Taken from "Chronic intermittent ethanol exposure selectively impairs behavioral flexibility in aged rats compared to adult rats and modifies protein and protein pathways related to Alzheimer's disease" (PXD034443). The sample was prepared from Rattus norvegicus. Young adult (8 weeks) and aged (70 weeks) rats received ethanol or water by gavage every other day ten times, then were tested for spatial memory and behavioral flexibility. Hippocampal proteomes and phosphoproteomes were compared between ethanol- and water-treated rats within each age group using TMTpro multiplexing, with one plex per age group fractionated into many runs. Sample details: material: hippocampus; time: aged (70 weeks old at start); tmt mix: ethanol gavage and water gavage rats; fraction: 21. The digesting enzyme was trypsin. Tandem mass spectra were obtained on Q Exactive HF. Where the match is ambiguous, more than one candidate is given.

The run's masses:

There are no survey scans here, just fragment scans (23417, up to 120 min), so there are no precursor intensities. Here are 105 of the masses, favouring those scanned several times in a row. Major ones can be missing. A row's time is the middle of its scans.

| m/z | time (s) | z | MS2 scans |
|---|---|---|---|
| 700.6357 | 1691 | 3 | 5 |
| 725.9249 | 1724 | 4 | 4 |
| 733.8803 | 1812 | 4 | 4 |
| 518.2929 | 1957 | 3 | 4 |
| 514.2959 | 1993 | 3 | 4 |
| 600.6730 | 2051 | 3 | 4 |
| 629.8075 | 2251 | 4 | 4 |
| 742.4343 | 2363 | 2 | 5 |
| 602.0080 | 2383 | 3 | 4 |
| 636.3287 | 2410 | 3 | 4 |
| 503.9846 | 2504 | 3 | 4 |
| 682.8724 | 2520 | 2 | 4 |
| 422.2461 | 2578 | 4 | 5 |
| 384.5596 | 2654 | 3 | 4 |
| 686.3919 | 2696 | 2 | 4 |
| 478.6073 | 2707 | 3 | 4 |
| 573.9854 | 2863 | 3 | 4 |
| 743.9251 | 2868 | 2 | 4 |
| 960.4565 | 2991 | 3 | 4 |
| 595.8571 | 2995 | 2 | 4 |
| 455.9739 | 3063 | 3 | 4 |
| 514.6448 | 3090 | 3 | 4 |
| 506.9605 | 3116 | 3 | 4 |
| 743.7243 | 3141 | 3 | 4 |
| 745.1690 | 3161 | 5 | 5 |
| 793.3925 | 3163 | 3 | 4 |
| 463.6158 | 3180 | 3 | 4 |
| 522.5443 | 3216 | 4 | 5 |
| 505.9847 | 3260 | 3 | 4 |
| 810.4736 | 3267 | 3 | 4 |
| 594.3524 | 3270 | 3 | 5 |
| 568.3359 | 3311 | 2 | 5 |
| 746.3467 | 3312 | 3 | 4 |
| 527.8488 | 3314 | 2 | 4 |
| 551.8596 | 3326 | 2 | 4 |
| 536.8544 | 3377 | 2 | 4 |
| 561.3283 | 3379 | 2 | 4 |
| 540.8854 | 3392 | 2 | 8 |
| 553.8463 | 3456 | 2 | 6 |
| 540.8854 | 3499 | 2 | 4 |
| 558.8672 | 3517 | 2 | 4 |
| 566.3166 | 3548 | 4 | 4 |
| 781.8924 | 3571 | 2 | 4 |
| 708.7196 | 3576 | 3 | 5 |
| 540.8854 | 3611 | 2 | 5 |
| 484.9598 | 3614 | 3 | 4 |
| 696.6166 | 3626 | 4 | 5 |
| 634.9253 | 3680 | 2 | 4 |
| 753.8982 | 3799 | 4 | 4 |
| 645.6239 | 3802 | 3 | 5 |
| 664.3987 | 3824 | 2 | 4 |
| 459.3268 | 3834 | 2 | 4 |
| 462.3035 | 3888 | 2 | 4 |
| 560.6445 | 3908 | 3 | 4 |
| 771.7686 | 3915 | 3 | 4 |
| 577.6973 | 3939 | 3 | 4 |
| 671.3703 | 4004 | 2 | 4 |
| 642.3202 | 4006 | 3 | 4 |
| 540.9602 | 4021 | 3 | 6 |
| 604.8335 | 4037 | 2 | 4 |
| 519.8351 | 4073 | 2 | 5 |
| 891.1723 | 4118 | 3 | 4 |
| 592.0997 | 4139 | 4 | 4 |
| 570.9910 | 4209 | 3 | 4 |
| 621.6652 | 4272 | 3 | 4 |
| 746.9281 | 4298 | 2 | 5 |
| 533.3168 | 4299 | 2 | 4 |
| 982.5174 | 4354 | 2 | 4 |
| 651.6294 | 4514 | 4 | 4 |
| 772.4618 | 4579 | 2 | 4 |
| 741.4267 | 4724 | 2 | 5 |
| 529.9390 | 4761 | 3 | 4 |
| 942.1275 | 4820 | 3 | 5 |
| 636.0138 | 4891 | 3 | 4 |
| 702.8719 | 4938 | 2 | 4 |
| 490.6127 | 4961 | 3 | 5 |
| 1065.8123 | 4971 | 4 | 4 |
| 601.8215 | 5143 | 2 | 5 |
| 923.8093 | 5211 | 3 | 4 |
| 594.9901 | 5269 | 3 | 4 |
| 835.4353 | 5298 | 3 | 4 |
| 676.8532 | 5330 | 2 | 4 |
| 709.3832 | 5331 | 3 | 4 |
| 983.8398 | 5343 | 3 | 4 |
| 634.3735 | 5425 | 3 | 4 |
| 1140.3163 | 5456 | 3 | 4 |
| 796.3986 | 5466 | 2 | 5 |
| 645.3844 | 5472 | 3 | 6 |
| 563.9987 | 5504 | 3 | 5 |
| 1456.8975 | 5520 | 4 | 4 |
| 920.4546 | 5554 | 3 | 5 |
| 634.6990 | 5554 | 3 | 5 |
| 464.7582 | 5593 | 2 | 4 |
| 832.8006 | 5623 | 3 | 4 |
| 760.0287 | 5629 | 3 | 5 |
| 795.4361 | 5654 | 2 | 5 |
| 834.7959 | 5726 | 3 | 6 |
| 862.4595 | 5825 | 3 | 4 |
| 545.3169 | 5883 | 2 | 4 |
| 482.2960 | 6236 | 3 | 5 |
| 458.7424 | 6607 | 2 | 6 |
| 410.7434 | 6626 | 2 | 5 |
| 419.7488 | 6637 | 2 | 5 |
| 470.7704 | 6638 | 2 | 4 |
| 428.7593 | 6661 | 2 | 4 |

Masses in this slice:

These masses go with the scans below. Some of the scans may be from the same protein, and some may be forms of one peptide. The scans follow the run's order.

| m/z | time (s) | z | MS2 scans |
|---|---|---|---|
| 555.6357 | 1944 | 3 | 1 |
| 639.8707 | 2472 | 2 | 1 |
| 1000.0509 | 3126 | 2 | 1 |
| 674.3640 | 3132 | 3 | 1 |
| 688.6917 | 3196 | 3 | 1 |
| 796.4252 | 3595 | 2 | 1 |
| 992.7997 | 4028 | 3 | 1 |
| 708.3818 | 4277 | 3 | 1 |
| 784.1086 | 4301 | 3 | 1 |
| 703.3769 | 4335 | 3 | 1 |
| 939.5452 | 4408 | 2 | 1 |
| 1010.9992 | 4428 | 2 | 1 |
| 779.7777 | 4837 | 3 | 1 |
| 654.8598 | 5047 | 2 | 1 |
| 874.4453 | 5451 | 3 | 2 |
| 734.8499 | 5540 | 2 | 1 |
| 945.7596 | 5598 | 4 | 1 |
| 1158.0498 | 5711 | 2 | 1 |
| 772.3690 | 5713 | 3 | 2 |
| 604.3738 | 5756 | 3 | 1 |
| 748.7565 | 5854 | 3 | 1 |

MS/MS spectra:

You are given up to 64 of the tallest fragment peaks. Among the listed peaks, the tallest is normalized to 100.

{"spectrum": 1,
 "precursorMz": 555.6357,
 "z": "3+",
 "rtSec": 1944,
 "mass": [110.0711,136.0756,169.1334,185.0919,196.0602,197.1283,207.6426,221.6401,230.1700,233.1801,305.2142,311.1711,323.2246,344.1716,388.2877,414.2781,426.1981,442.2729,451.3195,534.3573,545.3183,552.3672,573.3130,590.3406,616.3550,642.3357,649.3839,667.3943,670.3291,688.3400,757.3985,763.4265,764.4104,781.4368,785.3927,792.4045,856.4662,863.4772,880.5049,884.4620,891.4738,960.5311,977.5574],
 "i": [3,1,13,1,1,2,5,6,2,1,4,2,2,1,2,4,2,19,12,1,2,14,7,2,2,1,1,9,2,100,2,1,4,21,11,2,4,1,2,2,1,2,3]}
Putative peptide: (+304.21)-HMDPVNDTK(+304.21)
Reliability: almost certain, 99%
Fragment annotation: 110.07 -> immonium H; 169.13 -> internal PV-CO; 197.13 -> internal PV; 221.64 -> b1(2+); 305.21 -> intact tag; 311.17 -> internal PVN; 414.28 -> a1; 426.20 -> internal DPVN; 442.27 -> b1; 451.32 -> y1; 534.36 -> y2-H2O; 545.32 -> a2; 552.37 -> y2; 573.31 -> b2; 649.38 -> y3-H2O; 667.39 -> y3; 670.33 -> b3-H2O; 688.34 -> b3; 757.40 -> a4; 763.43 -> y4-H2O; 764.41 -> y4-NH3; 781.44 -> y4; 785.39 -> b4; 856.47 -> a5; 863.48 -> y5-NH3; 880.50 -> y5; 884.46 -> b5; 960.53 -> y6-NH3; 977.56 -> y6

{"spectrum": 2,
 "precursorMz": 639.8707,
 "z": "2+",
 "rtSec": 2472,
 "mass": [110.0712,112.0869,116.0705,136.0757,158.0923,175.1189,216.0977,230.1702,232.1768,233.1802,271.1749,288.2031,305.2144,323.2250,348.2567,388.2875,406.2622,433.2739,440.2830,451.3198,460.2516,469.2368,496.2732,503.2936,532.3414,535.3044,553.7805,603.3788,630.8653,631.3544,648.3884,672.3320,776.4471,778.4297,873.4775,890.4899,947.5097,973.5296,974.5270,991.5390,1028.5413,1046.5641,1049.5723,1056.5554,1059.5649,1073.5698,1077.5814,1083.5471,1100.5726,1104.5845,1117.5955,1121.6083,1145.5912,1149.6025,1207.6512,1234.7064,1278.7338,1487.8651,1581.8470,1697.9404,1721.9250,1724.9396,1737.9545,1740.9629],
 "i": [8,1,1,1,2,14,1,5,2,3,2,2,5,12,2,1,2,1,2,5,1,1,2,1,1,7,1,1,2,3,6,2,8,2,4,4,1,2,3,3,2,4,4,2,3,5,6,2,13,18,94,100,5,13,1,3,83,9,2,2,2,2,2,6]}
Putative peptide: (+304.21)-TELQNTLR
Reliability: highly likely, 90%
Fragment annotation: 112.09 -> immonium R-NH3; 158.09 -> y1-NH3; 175.12 -> y1; 271.17 -> y2-NH3; 288.20 -> y2; 305.21 -> intact tag; 406.26 -> b1; 503.29 -> y4; 535.30 -> b2; 630.87 -> precursor-H2O(2+); 631.35 -> y5; 648.39 -> b3; 776.45 -> b4; 873.48 -> y7; 890.49 -> b5; 973.53 -> b6-H2O; 991.54 -> b6; 1278.73 -> precursor

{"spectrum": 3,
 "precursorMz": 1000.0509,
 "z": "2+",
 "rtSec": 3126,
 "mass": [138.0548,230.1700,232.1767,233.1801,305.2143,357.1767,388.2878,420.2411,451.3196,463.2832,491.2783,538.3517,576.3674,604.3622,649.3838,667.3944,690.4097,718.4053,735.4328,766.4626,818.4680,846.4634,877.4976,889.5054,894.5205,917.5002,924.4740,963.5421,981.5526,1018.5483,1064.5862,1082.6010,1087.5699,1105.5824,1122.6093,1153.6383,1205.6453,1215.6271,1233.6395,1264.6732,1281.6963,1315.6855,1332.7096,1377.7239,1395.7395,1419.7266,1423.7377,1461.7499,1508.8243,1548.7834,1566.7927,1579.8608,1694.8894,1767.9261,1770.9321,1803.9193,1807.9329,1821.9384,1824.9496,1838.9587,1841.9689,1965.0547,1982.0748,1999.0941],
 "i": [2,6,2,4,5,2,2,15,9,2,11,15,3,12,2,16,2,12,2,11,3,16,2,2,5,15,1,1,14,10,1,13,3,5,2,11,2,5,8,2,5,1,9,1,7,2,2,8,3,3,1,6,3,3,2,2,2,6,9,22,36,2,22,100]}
Putative peptide: (+304.21)-DALNQATSQVESK(+304.21)
Reliability: almost certain, 99%
Fragment annotation: 305.21 -> intact tag; 357.18 -> internal QVE; 420.24 -> b1; 451.32 -> y1; 463.28 -> a2; 491.28 -> b2; 538.35 -> y2; 576.37 -> a3; 604.36 -> b3; 649.38 -> y3-H2O; 667.39 -> y3; 690.41 -> a4; 718.41 -> b4; 766.46 -> y4; 818.47 -> a5; 846.46 -> b5; 877.50 -> y5-NH3; 889.51 -> a6; 894.52 -> y5; 917.50 -> b6; 963.54 -> y6-H2O; 981.55 -> y6; 1018.55 -> b7; 1064.59 -> y7-H2O; 1082.60 -> y7; 1087.57 -> b8-H2O; 1105.58 -> b8; 1153.64 -> y8; 1205.65 -> a9; 1215.63 -> b9-H2O; 1233.64 -> b9; 1264.67 -> y9-NH3; 1281.70 -> y9; 1315.69 -> b10-NH3; 1332.71 -> b10; 1377.72 -> y10-H2O; 1395.74 -> y10; 1461.75 -> b11; 1508.82 -> y11; 1548.78 -> b12; 1579.86 -> y12; 1999.09 -> precursor

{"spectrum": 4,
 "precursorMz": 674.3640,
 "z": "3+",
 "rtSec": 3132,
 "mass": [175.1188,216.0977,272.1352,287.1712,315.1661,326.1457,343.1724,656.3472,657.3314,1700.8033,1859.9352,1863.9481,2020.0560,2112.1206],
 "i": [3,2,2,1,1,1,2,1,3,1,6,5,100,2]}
Putative peptide: (+304.21)-DALNQATSQVESK(+304.21) plus a sodium ion in place of a proton (+21.982 Da), site not determined
Reliability: about even, 40%
Could also be: (+304.21)-NVQARSLGQM(+15.99)APGQSR at M+1 (less likely, 10%)
Fragment annotation under the best match: no ion series assigned

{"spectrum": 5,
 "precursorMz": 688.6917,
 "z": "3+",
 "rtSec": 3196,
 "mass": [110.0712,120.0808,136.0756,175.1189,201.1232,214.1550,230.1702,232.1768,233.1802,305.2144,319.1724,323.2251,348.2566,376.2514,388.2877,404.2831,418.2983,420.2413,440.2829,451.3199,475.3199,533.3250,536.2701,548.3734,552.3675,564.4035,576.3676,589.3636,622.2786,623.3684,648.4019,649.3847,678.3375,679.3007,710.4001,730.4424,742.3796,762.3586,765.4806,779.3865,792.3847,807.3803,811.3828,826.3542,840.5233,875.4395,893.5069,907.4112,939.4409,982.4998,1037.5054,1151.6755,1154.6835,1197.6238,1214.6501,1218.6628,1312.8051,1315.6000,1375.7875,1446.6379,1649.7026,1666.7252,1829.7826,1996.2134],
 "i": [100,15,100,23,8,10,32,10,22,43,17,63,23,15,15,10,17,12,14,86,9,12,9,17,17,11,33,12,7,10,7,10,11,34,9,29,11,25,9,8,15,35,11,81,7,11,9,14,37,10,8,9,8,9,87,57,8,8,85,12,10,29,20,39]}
Putative peptide: (+304.21)-M(+15.99)DGSDIVTC(+57.02)VNTK(+304.21)
Reliability: highly likely, 90%
Fragment annotation: 305.21 -> intact tag; 451.32 -> y1; 552.37 -> y2; 648.40 -> y3-H2O; 649.38 -> y3-NH3; 762.36 -> b5-CH4SO; 765.48 -> y4; 826.35 -> b5; 875.44 -> b6-CH4SO; 939.44 -> b6

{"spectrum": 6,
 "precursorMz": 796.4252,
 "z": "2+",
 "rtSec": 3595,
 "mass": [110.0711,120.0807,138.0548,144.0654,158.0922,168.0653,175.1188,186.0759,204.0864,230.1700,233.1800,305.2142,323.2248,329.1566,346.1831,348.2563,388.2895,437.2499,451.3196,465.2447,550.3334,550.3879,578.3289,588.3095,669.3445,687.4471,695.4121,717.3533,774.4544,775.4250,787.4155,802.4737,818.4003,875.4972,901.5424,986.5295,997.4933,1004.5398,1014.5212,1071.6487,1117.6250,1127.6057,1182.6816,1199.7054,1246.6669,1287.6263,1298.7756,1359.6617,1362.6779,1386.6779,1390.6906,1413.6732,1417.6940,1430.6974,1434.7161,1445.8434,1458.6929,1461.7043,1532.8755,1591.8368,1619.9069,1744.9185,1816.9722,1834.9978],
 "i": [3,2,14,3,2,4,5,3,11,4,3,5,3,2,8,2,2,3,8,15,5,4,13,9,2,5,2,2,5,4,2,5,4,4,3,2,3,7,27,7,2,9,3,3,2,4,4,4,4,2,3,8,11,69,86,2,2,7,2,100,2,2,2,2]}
Putative peptide: (+304.21)-C(+57.02)LPVTELENGR
Reliability: almost certain, 99%
Fragment annotation: 158.09 -> y1-NH3; 175.12 -> y1; 305.21 -> intact tag; 329.16 -> y3-NH3; 346.18 -> y3; 437.25 -> a1; 465.24 -> b1; 550.33 -> a2; 578.33 -> b2; 588.31 -> y5; 669.34 -> internal PVTELE; 717.35 -> y6; 774.45 -> b4; 787.42 -> precursor-H2O(2+); 818.40 -> y7; 875.50 -> b5; 986.53 -> b6-H2O; 997.49 -> y9-NH3; 1004.54 -> b6; 1014.52 -> y9; 1117.63 -> b7; 1127.61 -> y10; 1246.67 -> b8; 1591.84 -> precursor

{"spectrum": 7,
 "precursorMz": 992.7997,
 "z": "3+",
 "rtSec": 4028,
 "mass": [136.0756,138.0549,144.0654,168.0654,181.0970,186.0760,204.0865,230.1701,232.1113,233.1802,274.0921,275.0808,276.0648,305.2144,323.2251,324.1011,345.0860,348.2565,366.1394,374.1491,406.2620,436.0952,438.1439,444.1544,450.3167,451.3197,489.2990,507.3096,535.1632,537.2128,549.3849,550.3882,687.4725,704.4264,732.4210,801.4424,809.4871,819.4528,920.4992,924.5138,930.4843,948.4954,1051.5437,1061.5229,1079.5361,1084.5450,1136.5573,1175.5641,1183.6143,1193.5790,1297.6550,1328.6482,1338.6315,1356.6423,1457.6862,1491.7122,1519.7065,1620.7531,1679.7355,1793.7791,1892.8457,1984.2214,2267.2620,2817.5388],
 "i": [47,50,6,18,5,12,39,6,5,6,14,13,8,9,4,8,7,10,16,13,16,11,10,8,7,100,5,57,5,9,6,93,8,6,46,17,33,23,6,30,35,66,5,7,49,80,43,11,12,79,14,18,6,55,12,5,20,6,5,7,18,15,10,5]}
Putative peptide: (+304.21)-TTPQSEMGGYYC(+57.02)NVC(+57.02)DC(+57.02)VVK(+304.21)
Reliability: almost certain, 99%
Fragment annotation: 136.08 -> immonium Y; 275.08 -> internal C(+57.02)N; 276.06 -> internal C(+57.02)D; 305.21 -> intact tag; 324.10 -> internal YC(+57.02); 374.15 -> internal C(+57.02)NV; 406.26 -> b1; 436.10 -> internal C(+57.02)DC(+57.02); 438.14 -> internal YC(+57.02)N; 451.32 -> y1; 489.30 -> b2-H2O; 507.31 -> b2; 535.16 -> internal VC(+57.02)DC(+57.02); 537.21 -> internal YC(+57.02)NV; 550.39 -> y2; 704.43 -> a4; 732.42 -> b4; 801.44 -> b5-H2O; 809.49 -> y4; 819.45 -> b5; 920.50 -> a6; 924.51 -> y5; 930.48 -> b6-H2O; 948.50 -> b6; 1051.54 -> a7; 1061.52 -> b7-H2O; 1079.54 -> b7; 1084.55 -> y6; 1136.56 -> b8; 1175.56 -> b9-H2O; 1183.61 -> y7; 1193.58 -> b9; 1297.66 -> y8; 1328.65 -> a10; 1338.63 -> b10-H2O; 1356.64 -> b10; 1457.69 -> y9; 1491.71 -> a11; 1519.71 -> b11; 1620.75 -> y10; 1679.74 -> b12; 1793.78 -> b13; 1892.85 -> b14

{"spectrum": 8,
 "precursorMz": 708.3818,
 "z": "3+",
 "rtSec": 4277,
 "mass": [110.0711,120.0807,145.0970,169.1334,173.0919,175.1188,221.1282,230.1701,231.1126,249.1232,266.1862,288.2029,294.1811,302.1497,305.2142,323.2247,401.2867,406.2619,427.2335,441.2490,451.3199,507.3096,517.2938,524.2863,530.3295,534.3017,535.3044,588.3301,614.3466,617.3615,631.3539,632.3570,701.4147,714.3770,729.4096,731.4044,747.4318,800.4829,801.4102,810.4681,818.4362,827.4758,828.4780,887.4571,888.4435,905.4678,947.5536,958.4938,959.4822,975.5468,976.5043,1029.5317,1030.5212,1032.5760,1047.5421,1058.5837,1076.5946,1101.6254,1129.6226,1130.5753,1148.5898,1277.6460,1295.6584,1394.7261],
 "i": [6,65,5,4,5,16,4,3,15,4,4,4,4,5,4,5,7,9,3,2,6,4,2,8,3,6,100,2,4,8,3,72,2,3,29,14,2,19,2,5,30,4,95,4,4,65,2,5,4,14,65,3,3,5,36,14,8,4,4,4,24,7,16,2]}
Putative peptide: (+304.21)-TEPPVFTAASSNSELIR
Reliability: almost certain, 99%
Fragment annotation: 120.08 -> immonium F; 145.10 -> internal TA-CO; 173.09 -> internal TA; 175.12 -> y1; 221.13 -> internal FT-CO; 231.11 -> internal FT-H2O; 249.12 -> internal FT; 288.20 -> y2; 294.18 -> internal PPV; 305.21 -> intact tag; 401.29 -> y3; 406.26 -> b1; 441.25 -> internal PPVF; 507.31 -> a2; 517.29 -> b2-H2O; 530.33 -> y4; 535.30 -> b2; 614.35 -> b3-H2O; 617.36 -> y5; 632.36 -> b3; 701.41 -> a4; 714.38 -> y6-NH3; 729.41 -> b4; 731.40 -> y6; 800.48 -> a5; 801.41 -> y7-NH3; 810.47 -> b5-H2O; 818.44 -> y7; 828.48 -> b5; 887.46 -> y8-H2O; 888.44 -> y8-NH3; 905.47 -> y8; 947.55 -> a6; 958.49 -> y9-H2O; 959.48 -> y9-NH3; 975.55 -> b6; 976.50 -> y9; 1029.53 -> y10-H2O; 1030.52 -> y10-NH3; 1047.54 -> y10; 1058.58 -> b7-H2O; 1076.59 -> b7; 1129.62 -> b8-H2O; 1130.58 -> y11-H2O; 1148.59 -> y11; 1277.65 -> y12-H2O; 1295.66 -> y12; 1394.73 -> y13

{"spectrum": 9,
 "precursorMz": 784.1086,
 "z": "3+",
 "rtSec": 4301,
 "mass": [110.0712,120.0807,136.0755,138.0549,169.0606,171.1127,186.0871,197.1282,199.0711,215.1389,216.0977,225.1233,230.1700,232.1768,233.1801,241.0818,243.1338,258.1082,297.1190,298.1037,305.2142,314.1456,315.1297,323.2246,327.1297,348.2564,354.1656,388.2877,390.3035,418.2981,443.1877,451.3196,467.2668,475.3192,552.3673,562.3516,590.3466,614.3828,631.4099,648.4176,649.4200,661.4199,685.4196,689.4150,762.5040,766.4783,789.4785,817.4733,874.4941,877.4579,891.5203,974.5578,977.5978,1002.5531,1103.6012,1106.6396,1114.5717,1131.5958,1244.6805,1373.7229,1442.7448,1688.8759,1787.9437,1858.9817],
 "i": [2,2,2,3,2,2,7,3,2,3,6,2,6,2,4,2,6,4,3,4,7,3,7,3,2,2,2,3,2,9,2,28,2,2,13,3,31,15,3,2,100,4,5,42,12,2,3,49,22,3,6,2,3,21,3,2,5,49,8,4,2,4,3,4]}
Putative peptide: (+304.21)-IGDVQGQELESQLPTK(+304.21)
Reliability: almost certain, 99%
Fragment annotation: 186.09 -> internal QG; 215.14 -> internal EL-CO; 216.10 -> internal SQ; 225.12 -> internal EL-H2O; 243.13 -> internal EL; 258.11 -> internal QE; 297.12 -> internal GQE-H2O; 305.21 -> intact tag; 314.15 -> internal QGQ; 315.13 -> internal GQE; 390.30 -> a1; 418.30 -> b1; 443.19 -> internal QGQE; 451.32 -> y1; 475.32 -> b2; 552.37 -> y2; 562.35 -> a3; 590.35 -> b3; 631.41 -> y3-H2O; 649.42 -> y3; 661.42 -> a4; 689.42 -> b4; 762.50 -> y4; 789.48 -> a5; 817.47 -> b5; 874.49 -> b6; 974.56 -> a7; 977.60 -> y6; 1002.55 -> b7; 1103.60 -> a8; 1106.64 -> y7; 1114.57 -> b8-NH3; 1131.60 -> b8; 1244.68 -> b9; 1373.72 -> b10; 1442.74 -> b11-H2O; 1858.98 -> y14-NH3

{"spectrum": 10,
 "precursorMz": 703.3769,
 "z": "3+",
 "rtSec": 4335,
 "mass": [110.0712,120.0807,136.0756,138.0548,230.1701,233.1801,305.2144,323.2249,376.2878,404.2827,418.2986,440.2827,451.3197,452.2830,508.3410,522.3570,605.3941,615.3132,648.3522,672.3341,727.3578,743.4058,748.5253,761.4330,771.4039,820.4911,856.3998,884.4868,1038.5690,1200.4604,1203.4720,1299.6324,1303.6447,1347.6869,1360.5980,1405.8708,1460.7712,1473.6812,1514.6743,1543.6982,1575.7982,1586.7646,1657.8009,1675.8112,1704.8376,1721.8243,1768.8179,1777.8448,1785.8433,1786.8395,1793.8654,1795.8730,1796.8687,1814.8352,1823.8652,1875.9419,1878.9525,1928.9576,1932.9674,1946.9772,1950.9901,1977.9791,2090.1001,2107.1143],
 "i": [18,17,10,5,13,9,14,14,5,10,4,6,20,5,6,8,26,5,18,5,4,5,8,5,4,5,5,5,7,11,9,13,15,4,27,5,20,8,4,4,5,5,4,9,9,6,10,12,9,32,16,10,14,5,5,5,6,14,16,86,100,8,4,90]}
Putative peptide: (+304.21)-VEDLSTC(+57.02)NDLIAK(+304.21) with a sodium ion in place of a proton (+21.982 Da); the site is not settled
Reliability: highly likely, 90%
Fragment annotation: 305.21 -> intact tag; 376.29 -> a1; 404.28 -> b1; 451.32 -> y1; 522.36 -> y2; 648.35 -> b3; 748.53 -> y4; 761.43 -> b4; 1347.69 -> y9; 1360.60 -> b9; 1460.77 -> y10; 1473.68 -> b10; 1575.80 -> y11; 1586.76 -> b11; 1657.80 -> b12; 1704.84 -> y12

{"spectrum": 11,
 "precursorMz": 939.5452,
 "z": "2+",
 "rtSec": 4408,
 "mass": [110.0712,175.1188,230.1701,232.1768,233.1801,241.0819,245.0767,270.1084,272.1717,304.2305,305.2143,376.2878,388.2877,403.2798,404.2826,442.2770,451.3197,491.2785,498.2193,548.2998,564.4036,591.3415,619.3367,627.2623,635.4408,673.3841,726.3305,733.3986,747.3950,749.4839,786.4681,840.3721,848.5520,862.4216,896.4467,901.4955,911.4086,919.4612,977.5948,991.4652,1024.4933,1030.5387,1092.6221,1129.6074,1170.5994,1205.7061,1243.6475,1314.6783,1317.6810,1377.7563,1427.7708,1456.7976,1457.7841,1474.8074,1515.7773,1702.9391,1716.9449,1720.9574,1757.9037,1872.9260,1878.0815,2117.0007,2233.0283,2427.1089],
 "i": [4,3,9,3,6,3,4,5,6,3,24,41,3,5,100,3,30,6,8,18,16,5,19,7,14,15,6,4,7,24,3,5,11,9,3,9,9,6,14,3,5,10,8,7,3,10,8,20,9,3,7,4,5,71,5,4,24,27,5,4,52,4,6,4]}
Putative peptide: (+304.21)-VPGDIDEVNALK(+304.21)
Reliability: almost certain, 99%
Fragment annotation: 245.08 -> internal DE; 270.11 -> internal PGD; 305.21 -> intact tag; 376.29 -> a1; 404.28 -> b1; 451.32 -> y1; 498.22 -> internal PGDID; 564.40 -> y2; 627.26 -> internal PGDIDE; 635.44 -> y3; 673.38 -> b4; 749.48 -> y4; 786.47 -> b5; 848.55 -> y5; 901.50 -> b6; 977.59 -> y6; 1030.54 -> b7; 1092.62 -> y7; 1129.61 -> b8; 1205.71 -> y8; 1243.65 -> b9; 1314.68 -> b10; 1377.76 -> y10; 1427.77 -> b11; 1456.80 -> y11-H2O; 1457.78 -> y11-NH3; 1474.81 -> y11; 1878.08 -> precursor

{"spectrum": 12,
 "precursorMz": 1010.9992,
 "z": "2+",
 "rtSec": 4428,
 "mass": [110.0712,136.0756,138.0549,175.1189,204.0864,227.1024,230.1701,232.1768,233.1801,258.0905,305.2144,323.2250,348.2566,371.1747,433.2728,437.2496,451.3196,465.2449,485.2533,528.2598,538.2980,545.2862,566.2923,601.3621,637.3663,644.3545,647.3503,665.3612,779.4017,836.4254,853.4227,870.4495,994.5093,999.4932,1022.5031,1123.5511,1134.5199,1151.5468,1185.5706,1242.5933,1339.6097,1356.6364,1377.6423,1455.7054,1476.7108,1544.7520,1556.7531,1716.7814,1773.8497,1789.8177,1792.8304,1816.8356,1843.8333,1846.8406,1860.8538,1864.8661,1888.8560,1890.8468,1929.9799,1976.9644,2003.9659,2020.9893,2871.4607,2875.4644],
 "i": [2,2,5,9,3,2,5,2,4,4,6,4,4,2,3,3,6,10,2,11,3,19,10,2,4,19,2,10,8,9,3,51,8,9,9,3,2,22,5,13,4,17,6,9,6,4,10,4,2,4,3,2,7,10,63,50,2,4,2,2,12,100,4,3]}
Putative peptide: (+304.21)-C(+57.02)TVNGWEPEVPC(+57.02)LR
Reliability: almost certain, 99%
Fragment annotation: 175.12 -> y1; 227.10 -> internal EP; 258.09 -> internal PC(+57.02); 305.21 -> intact tag; 371.17 -> internal PC(+57.02)L; 437.25 -> a1; 465.24 -> b1; 528.26 -> y4-NH3; 538.30 -> a2; 545.29 -> y4; 566.29 -> b2; 637.37 -> a3; 644.35 -> y5; 647.35 -> b3-H2O; 665.36 -> b3; 779.40 -> b4; 836.43 -> b5; 853.42 -> y7-NH3; 870.45 -> y7; 994.51 -> a6; 999.49 -> y8; 1022.50 -> b6; 1123.55 -> a7; 1134.52 -> b7-NH3; 1151.55 -> b7; 1185.57 -> y9; 1242.59 -> y10; 1339.61 -> y11-NH3; 1356.64 -> y11; 1377.64 -> b9; 1455.71 -> y12; 1476.71 -> b10; 1556.75 -> y13; 1716.78 -> b12-NH3; 2020.99 -> precursor

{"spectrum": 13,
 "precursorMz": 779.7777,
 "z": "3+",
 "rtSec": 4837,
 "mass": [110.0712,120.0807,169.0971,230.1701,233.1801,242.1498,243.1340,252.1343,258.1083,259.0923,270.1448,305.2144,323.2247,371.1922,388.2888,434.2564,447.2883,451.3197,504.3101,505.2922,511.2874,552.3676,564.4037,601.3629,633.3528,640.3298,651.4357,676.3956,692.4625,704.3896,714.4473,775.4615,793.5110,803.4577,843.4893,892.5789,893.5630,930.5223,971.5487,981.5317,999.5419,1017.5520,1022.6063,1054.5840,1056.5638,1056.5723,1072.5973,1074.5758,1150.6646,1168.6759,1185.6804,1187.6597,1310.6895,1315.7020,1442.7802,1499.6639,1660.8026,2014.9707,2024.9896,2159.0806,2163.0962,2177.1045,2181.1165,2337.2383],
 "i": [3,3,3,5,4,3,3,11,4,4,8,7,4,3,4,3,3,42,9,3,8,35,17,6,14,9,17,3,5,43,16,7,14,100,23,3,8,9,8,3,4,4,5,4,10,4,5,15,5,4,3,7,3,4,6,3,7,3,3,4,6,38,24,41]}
Putative peptide: (+304.21)-AAGPLESSGIEEVTQLK(+304.21)
Reliability: almost certain, 99%
Fragment annotation: 305.21 -> intact tag; 447.29 -> b2; 451.32 -> y1; 504.31 -> b3; 564.40 -> y2; 601.36 -> b4; 692.46 -> y3; 714.45 -> b5; 793.51 -> y4; 843.49 -> b6; 892.58 -> y5; 930.52 -> b7; 981.53 -> y16(2+); 999.54 -> b8-H2O; 1017.55 -> b8; 1056.56 -> b9-H2O; 1074.58 -> b9; 1150.66 -> y7; 1187.66 -> b10
Probable second peptide in the scan: (+304.21)-EAQAVPATLQELEVTK(+304.21) (3+), giving 505.29 -> b2; 552.37 -> y2; 633.35 -> b3; 651.44 -> y3; 704.39 -> b4; 803.46 -> b5; 893.56 -> y5; 971.55 -> b7; 1022.61 -> y6; 1072.60 -> b8; 1185.68 -> b9; 1442.78 -> b11

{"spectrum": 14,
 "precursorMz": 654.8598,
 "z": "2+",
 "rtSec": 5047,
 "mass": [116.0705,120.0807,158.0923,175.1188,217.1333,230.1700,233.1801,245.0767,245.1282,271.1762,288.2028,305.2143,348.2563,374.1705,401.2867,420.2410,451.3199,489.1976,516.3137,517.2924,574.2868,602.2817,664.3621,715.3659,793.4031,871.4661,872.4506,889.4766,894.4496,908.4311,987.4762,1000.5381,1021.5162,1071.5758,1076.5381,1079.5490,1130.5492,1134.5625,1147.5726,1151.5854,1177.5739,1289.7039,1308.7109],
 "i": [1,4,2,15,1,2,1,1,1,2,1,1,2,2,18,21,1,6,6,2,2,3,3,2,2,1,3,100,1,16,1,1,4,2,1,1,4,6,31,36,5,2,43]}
Putative peptide: (+304.21)-DPFEDLLR
Reliability: almost certain, 99%
Fragment annotation: 120.08 -> immonium F; 158.09 -> y1-NH3; 175.12 -> y1; 217.13 -> internal PF-CO; 245.08 -> internal ED; 245.13 -> internal PF; 271.18 -> y2-NH3; 288.20 -> y2; 305.21 -> intact tag; 374.17 -> internal PFE; 401.29 -> y3; 420.24 -> b1; 489.20 -> internal PFED; 516.31 -> y4; 517.29 -> b2; 602.28 -> internal PFEDL; 664.36 -> b3; 715.37 -> internal PFEDLL; 793.40 -> b4; 871.47 -> y7-H2O; 872.45 -> y7-NH3; 889.48 -> y7; 908.43 -> b5; 1021.52 -> b6; 1308.71 -> precursor

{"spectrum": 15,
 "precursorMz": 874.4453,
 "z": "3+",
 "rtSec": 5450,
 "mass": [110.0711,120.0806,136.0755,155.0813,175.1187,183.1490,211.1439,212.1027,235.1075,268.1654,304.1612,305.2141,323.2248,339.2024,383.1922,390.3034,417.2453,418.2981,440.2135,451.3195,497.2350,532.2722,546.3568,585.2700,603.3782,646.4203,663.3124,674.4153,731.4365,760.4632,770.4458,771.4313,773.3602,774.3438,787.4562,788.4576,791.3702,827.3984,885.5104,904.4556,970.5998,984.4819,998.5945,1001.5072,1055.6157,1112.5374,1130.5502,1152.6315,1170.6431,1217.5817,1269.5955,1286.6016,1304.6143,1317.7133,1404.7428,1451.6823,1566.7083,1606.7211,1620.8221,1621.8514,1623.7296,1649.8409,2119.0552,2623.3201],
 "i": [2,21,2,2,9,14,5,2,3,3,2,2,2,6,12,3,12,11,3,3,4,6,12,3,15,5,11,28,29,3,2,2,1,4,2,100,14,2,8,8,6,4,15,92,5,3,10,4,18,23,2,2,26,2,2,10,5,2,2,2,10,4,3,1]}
Putative peptide: (+304.21)-LQGAGGPLGDFSSEPLQMDLER
Reliability: almost certain, 99%
Fragment annotation: 120.08 -> immonium F; 155.08 -> internal GP; 175.12 -> y1; 183.15 -> internal PL-CO; 211.14 -> internal PL; 212.10 -> internal GGP; 235.11 -> internal FS; 268.17 -> internal GPL; 304.16 -> y2; 305.21 -> intact tag; 339.20 -> internal PLQ; 383.19 -> internal PLGD; 390.30 -> a1; 417.25 -> y3; 418.30 -> b1; 532.27 -> y4; 546.36 -> b2; 585.27 -> internal PLQMD; 603.38 -> b3; 646.42 -> a4; 663.31 -> y5; 674.42 -> b4; 731.44 -> b5; 760.46 -> a6; 770.45 -> b6-H2O; 771.43 -> b6-NH3; 773.36 -> y6-H2O; 774.34 -> y6-NH3; 788.46 -> b6; 791.37 -> y6; 885.51 -> b7; 904.46 -> y7; 970.60 -> a8; 984.48 -> y8-NH3; 998.59 -> b8; 1001.51 -> y8; 1055.62 -> b9; 1112.54 -> y9-H2O; 1130.55 -> y9; 1152.63 -> b10-H2O; 1170.64 -> b10; 1217.58 -> y10; 1286.60 -> y11-H2O; 1304.61 -> y11; 1317.71 -> b11; 1404.74 -> b12; 1451.68 -> y12; 1566.71 -> y13; 1620.82 -> b14; 1623.73 -> y14

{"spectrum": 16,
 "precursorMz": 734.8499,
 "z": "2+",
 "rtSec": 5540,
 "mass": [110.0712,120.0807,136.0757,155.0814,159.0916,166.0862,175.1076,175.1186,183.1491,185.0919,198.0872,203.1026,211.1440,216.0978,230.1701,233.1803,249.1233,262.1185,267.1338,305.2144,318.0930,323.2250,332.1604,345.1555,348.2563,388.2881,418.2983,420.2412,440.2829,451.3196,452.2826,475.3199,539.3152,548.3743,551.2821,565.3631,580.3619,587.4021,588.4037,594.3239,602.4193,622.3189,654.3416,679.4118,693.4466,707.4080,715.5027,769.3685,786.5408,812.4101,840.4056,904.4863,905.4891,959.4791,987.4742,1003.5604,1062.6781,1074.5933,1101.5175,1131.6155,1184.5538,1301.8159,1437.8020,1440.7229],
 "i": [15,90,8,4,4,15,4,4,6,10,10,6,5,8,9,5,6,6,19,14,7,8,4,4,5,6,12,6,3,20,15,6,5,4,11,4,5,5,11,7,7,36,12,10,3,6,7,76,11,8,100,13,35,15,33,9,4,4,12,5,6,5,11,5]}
Putative peptide: (+304.21)-FSDDAFNTTF
Reliability: almost certain, 99%
Fragment annotation: 120.08 -> immonium F; 166.09 -> y1; 175.11 -> internal TT-CO; 185.09 -> internal TT-H2O; 198.09 -> internal NT-H2O; 203.10 -> internal TT; 216.10 -> internal NT; 249.12 -> y2-H2O; 262.12 -> internal FN; 267.13 -> y2; 305.21 -> intact tag; 318.09 -> internal SDD; 452.28 -> b1; 539.32 -> b2; 654.34 -> b3; 769.37 -> b4; 812.41 -> a5; 840.41 -> b5; 959.48 -> a6; 987.47 -> b6; 1101.52 -> b7; 1184.55 -> b8-H2O

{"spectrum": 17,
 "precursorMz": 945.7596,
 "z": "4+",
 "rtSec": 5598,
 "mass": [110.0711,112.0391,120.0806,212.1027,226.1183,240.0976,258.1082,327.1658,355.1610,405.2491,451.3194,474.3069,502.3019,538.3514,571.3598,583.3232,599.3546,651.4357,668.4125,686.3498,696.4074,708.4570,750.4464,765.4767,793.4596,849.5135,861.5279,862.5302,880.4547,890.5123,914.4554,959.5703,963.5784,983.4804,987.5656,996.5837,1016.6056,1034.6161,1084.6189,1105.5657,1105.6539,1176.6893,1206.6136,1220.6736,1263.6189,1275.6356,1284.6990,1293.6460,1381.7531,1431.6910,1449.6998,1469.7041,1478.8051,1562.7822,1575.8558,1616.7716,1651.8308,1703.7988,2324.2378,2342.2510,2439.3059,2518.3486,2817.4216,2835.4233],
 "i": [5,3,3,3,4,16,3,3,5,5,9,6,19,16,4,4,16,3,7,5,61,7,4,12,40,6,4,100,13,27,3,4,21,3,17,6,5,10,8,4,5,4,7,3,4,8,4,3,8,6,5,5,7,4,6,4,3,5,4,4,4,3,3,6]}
Putative peptide: (+42.01)-SQPPPPPPLPPPPPPPEAPQTSSSLAAAATPGGLSK(+304.21)
Reliability: highly likely, 90%
Fragment annotation: 212.10 -> internal PGG; 240.10 -> b2-H2O; 258.11 -> b2; 327.17 -> a3; 355.16 -> b3; 405.25 -> internal PPPL; 451.32 -> y1; 502.30 -> internal PPPPL; 538.35 -> y2; 583.32 -> internal PPPPPP; 599.35 -> internal PPPPPL; 651.44 -> y3; 708.46 -> y4; 765.48 -> y5; 862.53 -> y6; 963.58 -> y7; 1016.61 -> y8-H2O; 1034.62 -> y8; 1105.65 -> y9; 1176.69 -> y10; 2324.24 -> y22-H2O; 2342.25 -> y22; 2439.31 -> y23; 2518.35 -> y24-H2O; 2817.42 -> b29

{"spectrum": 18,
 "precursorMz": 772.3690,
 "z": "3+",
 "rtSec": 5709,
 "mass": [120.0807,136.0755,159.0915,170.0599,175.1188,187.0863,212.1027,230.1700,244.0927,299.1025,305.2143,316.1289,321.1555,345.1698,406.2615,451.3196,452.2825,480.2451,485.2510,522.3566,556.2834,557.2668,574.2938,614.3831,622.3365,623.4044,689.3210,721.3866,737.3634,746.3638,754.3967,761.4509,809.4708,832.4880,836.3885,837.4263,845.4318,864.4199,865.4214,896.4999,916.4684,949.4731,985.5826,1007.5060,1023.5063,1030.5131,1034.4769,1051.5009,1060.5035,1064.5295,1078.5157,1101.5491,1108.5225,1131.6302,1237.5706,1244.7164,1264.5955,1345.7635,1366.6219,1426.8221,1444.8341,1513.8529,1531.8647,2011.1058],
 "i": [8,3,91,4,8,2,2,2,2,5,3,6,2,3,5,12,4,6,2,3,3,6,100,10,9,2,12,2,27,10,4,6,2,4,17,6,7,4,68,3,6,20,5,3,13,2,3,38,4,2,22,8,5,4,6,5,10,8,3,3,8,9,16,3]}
Putative peptide: (+304.21)-TSEDQWWELFDPNTSR
Reliability: almost certain, 99%
Fragment annotation: 120.08 -> immonium F; 159.09 -> immonium W; 175.12 -> y1; 212.10 -> internal PN; 244.09 -> internal DQ; 305.21 -> intact tag; 316.13 -> internal WE; 406.26 -> b1; 556.28 -> y5-H2O; 557.27 -> y5-NH3; 574.29 -> y5; 622.34 -> b3; 689.32 -> y6; 737.36 -> b4; 836.39 -> y7; 837.43 -> a5; 865.42 -> b5; 949.47 -> y8; 1023.51 -> a6; 1034.48 -> b6-NH3; 1051.50 -> b6; 1060.50 -> y9-H2O; 1078.52 -> y9; 1237.57 -> b7; 1264.60 -> y10; 1366.62 -> b8

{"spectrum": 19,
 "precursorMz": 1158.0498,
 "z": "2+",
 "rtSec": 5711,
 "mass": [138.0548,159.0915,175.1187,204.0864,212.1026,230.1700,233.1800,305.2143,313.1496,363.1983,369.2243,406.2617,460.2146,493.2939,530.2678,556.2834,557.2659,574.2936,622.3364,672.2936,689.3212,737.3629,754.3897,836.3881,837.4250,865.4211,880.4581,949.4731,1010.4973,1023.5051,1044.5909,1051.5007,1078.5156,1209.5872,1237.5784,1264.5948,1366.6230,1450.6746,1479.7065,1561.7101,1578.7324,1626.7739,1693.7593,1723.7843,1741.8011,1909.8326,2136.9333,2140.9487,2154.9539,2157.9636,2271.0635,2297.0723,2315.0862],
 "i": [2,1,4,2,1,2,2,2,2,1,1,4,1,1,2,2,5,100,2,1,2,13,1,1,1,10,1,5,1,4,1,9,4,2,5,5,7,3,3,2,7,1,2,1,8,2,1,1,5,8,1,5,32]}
Same neutral mass as scan 18, at another charge and at about the same time. Shared peaks include scan 18's b8, y1, y5, y6, y7, y8, y9 and y10.
Putative peptide: (+304.21)-TSEDQWWELFDPNTSR
Reliability: almost certain, 99%
Fragment annotation: 159.09 -> immonium W; 175.12 -> y1; 212.10 -> internal PN; 305.21 -> intact tag; 313.15 -> internal PNT; 363.20 -> y3; 406.26 -> b1; 460.21 -> y4-NH3; 493.29 -> b2; 556.28 -> y5-H2O; 557.27 -> y5-NH3; 574.29 -> y5; 622.34 -> b3; 672.29 -> y6-NH3; 689.32 -> y6; 737.36 -> b4; 836.39 -> y7; 837.43 -> a5; 865.42 -> b5; 949.47 -> y8; 1023.51 -> a6; 1051.50 -> b6; 1078.52 -> y9; 1209.59 -> a7; 1237.58 -> b7; 1264.59 -> y10; 1366.62 -> b8; 1450.67 -> y11; 1479.71 -> b9; 1561.71 -> y12-NH3; 1578.73 -> y12; 1626.77 -> b10; 1693.76 -> y13; 1723.78 -> b11-H2O; 1741.80 -> b11; 1909.83 -> y15; 2315.09 -> precursor

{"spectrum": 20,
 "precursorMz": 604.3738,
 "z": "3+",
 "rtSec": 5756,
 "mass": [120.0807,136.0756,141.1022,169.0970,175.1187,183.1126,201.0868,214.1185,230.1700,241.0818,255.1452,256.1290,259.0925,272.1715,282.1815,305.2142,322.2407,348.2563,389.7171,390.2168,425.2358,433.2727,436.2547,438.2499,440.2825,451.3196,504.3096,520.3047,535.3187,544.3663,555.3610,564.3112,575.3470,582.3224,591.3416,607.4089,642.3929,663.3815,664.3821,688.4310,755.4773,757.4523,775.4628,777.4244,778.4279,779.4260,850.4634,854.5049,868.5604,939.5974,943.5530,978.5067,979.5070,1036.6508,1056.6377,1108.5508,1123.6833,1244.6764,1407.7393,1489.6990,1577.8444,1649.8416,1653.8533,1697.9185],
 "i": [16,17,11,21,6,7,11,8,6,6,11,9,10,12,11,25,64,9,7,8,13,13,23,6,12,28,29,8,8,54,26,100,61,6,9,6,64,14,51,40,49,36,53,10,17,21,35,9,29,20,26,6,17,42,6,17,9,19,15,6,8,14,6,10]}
Putative peptide: (+304.21)-QAALSPALLSGLLPR
Reliability: almost certain, 99%
Fragment annotation: 141.10 -> internal PA-CO; 169.10 -> internal PA; 175.12 -> y1; 255.15 -> y2-NH3; 256.13 -> internal SPA; 272.17 -> y2; 282.18 -> internal PAL; 305.21 -> intact tag; 433.27 -> b1; 504.31 -> b2; 555.36 -> y5; 575.35 -> b3; 642.39 -> y6; 688.43 -> b4; 755.48 -> y7; 757.45 -> b5-H2O; 775.46 -> b5; 854.50 -> b6-H2O; 868.56 -> y8; 939.60 -> y9; 943.55 -> b7; 1036.65 -> y10; 1056.64 -> b8; 1123.68 -> y11

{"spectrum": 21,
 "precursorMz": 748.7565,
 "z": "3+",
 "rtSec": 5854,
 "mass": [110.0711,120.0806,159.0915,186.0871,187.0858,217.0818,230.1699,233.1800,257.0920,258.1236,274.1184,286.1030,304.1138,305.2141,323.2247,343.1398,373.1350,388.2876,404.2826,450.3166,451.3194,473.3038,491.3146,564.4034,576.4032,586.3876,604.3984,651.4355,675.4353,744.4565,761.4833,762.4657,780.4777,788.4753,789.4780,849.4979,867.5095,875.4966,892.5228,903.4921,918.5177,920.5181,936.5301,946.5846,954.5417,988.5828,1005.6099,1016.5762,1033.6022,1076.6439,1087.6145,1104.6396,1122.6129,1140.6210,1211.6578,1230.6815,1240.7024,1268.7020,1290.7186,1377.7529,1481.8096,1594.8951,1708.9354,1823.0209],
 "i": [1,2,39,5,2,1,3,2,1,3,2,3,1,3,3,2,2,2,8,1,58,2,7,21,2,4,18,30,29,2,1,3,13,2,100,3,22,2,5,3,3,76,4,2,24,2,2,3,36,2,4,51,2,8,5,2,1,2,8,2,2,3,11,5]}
Putative peptide: (+304.21)-VSIANMLAWSSESIK(+304.21)
Reliability: almost certain, 99%
Fragment annotation: 159.09 -> immonium W; 186.09 -> internal AN; 217.08 -> internal SE; 258.12 -> internal AW; 274.12 -> internal WS; 286.10 -> internal SSE-H2O; 304.11 -> internal SSE; 305.21 -> intact tag; 404.28 -> b1; 451.32 -> y1; 473.30 -> b2-H2O; 491.31 -> b2; 564.40 -> y2; 576.40 -> a3; 586.39 -> b3-H2O; 604.40 -> b3; 651.44 -> y3; 675.44 -> b4; 761.48 -> a5; 762.47 -> y4-H2O; 780.48 -> y4; 789.48 -> b5; 849.50 -> y5-H2O; 867.51 -> y5; 892.52 -> a6; 903.49 -> b6-NH3; 920.52 -> b6; 936.53 -> y6-H2O; 954.54 -> y6; 1005.61 -> a7; 1016.58 -> b7-NH3; 1033.60 -> b7; 1076.64 -> a8; 1087.61 -> b8-NH3; 1104.64 -> b8; 1122.61 -> y7-H2O; 1140.62 -> y7; 1211.66 -> y8; 1290.72 -> b9; 1377.75 -> b10

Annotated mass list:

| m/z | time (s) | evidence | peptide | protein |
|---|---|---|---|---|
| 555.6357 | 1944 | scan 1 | (+304.21)-HMDPVNDTK(+304.21) | Arhgap39 |
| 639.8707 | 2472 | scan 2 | (+304.21)-TELQNTLR | Osbp |
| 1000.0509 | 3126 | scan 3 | (+304.21)-DALNQATSQVESK(+304.21) | Rrbp1 |
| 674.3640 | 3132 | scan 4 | (+304.21)-DALNQATSQVESK(+304.21), carrying a sodium ion in place of a proton (+21.982 Da) at an undetermined site (only a guess) | Rrbp1, if the peptide is right |
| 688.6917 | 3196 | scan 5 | (+304.21)-M(+15.99)DGSDIVTC(+57.02)VNTK(+304.21) | Cfh |
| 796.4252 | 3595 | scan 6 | (+304.21)-C(+57.02)LPVTELENGR | Cfh |
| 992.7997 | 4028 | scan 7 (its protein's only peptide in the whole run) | (+304.21)-TTPQSEMGGYYC(+57.02)NVC(+57.02)DC(+57.02)VVK(+304.21) | Zmat2 (rests on one peptide) |
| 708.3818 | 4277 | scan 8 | (+304.21)-TEPPVFTAASSNSELIR | Vcpip1 |
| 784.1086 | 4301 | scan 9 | (+304.21)-IGDVQGQELESQLPTK(+304.21) | Vcpip1 |
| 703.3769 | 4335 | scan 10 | (+304.21)-VEDLSTC(+57.02)NDLIAK(+304.21) + a sodium ion in place of a proton (+21.982 Da) (site open) | Osbp |
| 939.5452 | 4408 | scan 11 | (+304.21)-VPGDIDEVNALK(+304.21) | Arhgap39 |
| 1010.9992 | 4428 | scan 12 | (+304.21)-C(+57.02)TVNGWEPEVPC(+57.02)LR | Cfh |
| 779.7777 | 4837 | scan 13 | (+304.21)-AAGPLESSGIEEVTQLK(+304.21) | Rrbp1 |
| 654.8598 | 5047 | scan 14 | (+304.21)-DPFEDLLR | Dennd1a |
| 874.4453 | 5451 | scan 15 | (+304.21)-LQGAGGPLGDFSSEPLQMDLER | Dennd1a |
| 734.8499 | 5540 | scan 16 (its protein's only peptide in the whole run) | (+304.21)-FSDDAFNTTF | Rab10 (rests on one peptide) |
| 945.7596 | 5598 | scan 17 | (+42.01)-SQPPPPPPLPPPPPPPEAPQTSSSLAAAATPGGLSK(+304.21) | Vcpip1 |
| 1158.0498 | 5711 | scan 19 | (+304.21)-TSEDQWWELFDPNTSR | Arhgap39 |
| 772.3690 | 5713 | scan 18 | (+304.21)-TSEDQWWELFDPNTSR | Arhgap39 |
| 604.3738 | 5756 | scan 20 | (+304.21)-QAALSPALLSGLLPR | Dennd1a |
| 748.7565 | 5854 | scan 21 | (+304.21)-VSIANMLAWSSESIK(+304.21) | Arhgap39 |

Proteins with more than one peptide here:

- Scans 1, 11, 18, 19 and 21: 4 peptides of Rho GTPase-activating protein 39 (Arhgap39, A6HSD4). These scans cover residues 66-81, 709-723, 827-835 and 959-970 of its 1203 residues.
- Scans 2 and 10: 2 peptides of Oxysterol-binding protein (Osbp, D4A9D8). These scans cover residues 203-210 and 216-228 of its 805 residues.
- Scans 3 and 13: 2 peptides of Ribosome-binding protein 1 (Rrbp1, F1M853). These scans cover residues 857-869 and 1377-1393 of its 1453 residues. Scan 4 may belong here too.
- Scans 5, 6 and 12: 3 peptides of Complement factor H (Cfh, Q91YB6). These scans cover residues 146-156, 374-387 and 1030-1042 of its 1236 residues.
- Scans 8, 9 and 17: 3 peptides of Deubiquitinating protein VCPIP1 (Vcpip1, Q8CF97). These scans cover residues 2-37, 675-690 and 1066-1082 of its 1221 residues.
- Scans 14, 15 and 20: 3 peptides of DENN domain containing 1A (Dennd1a, A0ABK0LPF5). These scans cover residues 819-855 and 1072-1079 of its 1117 residues.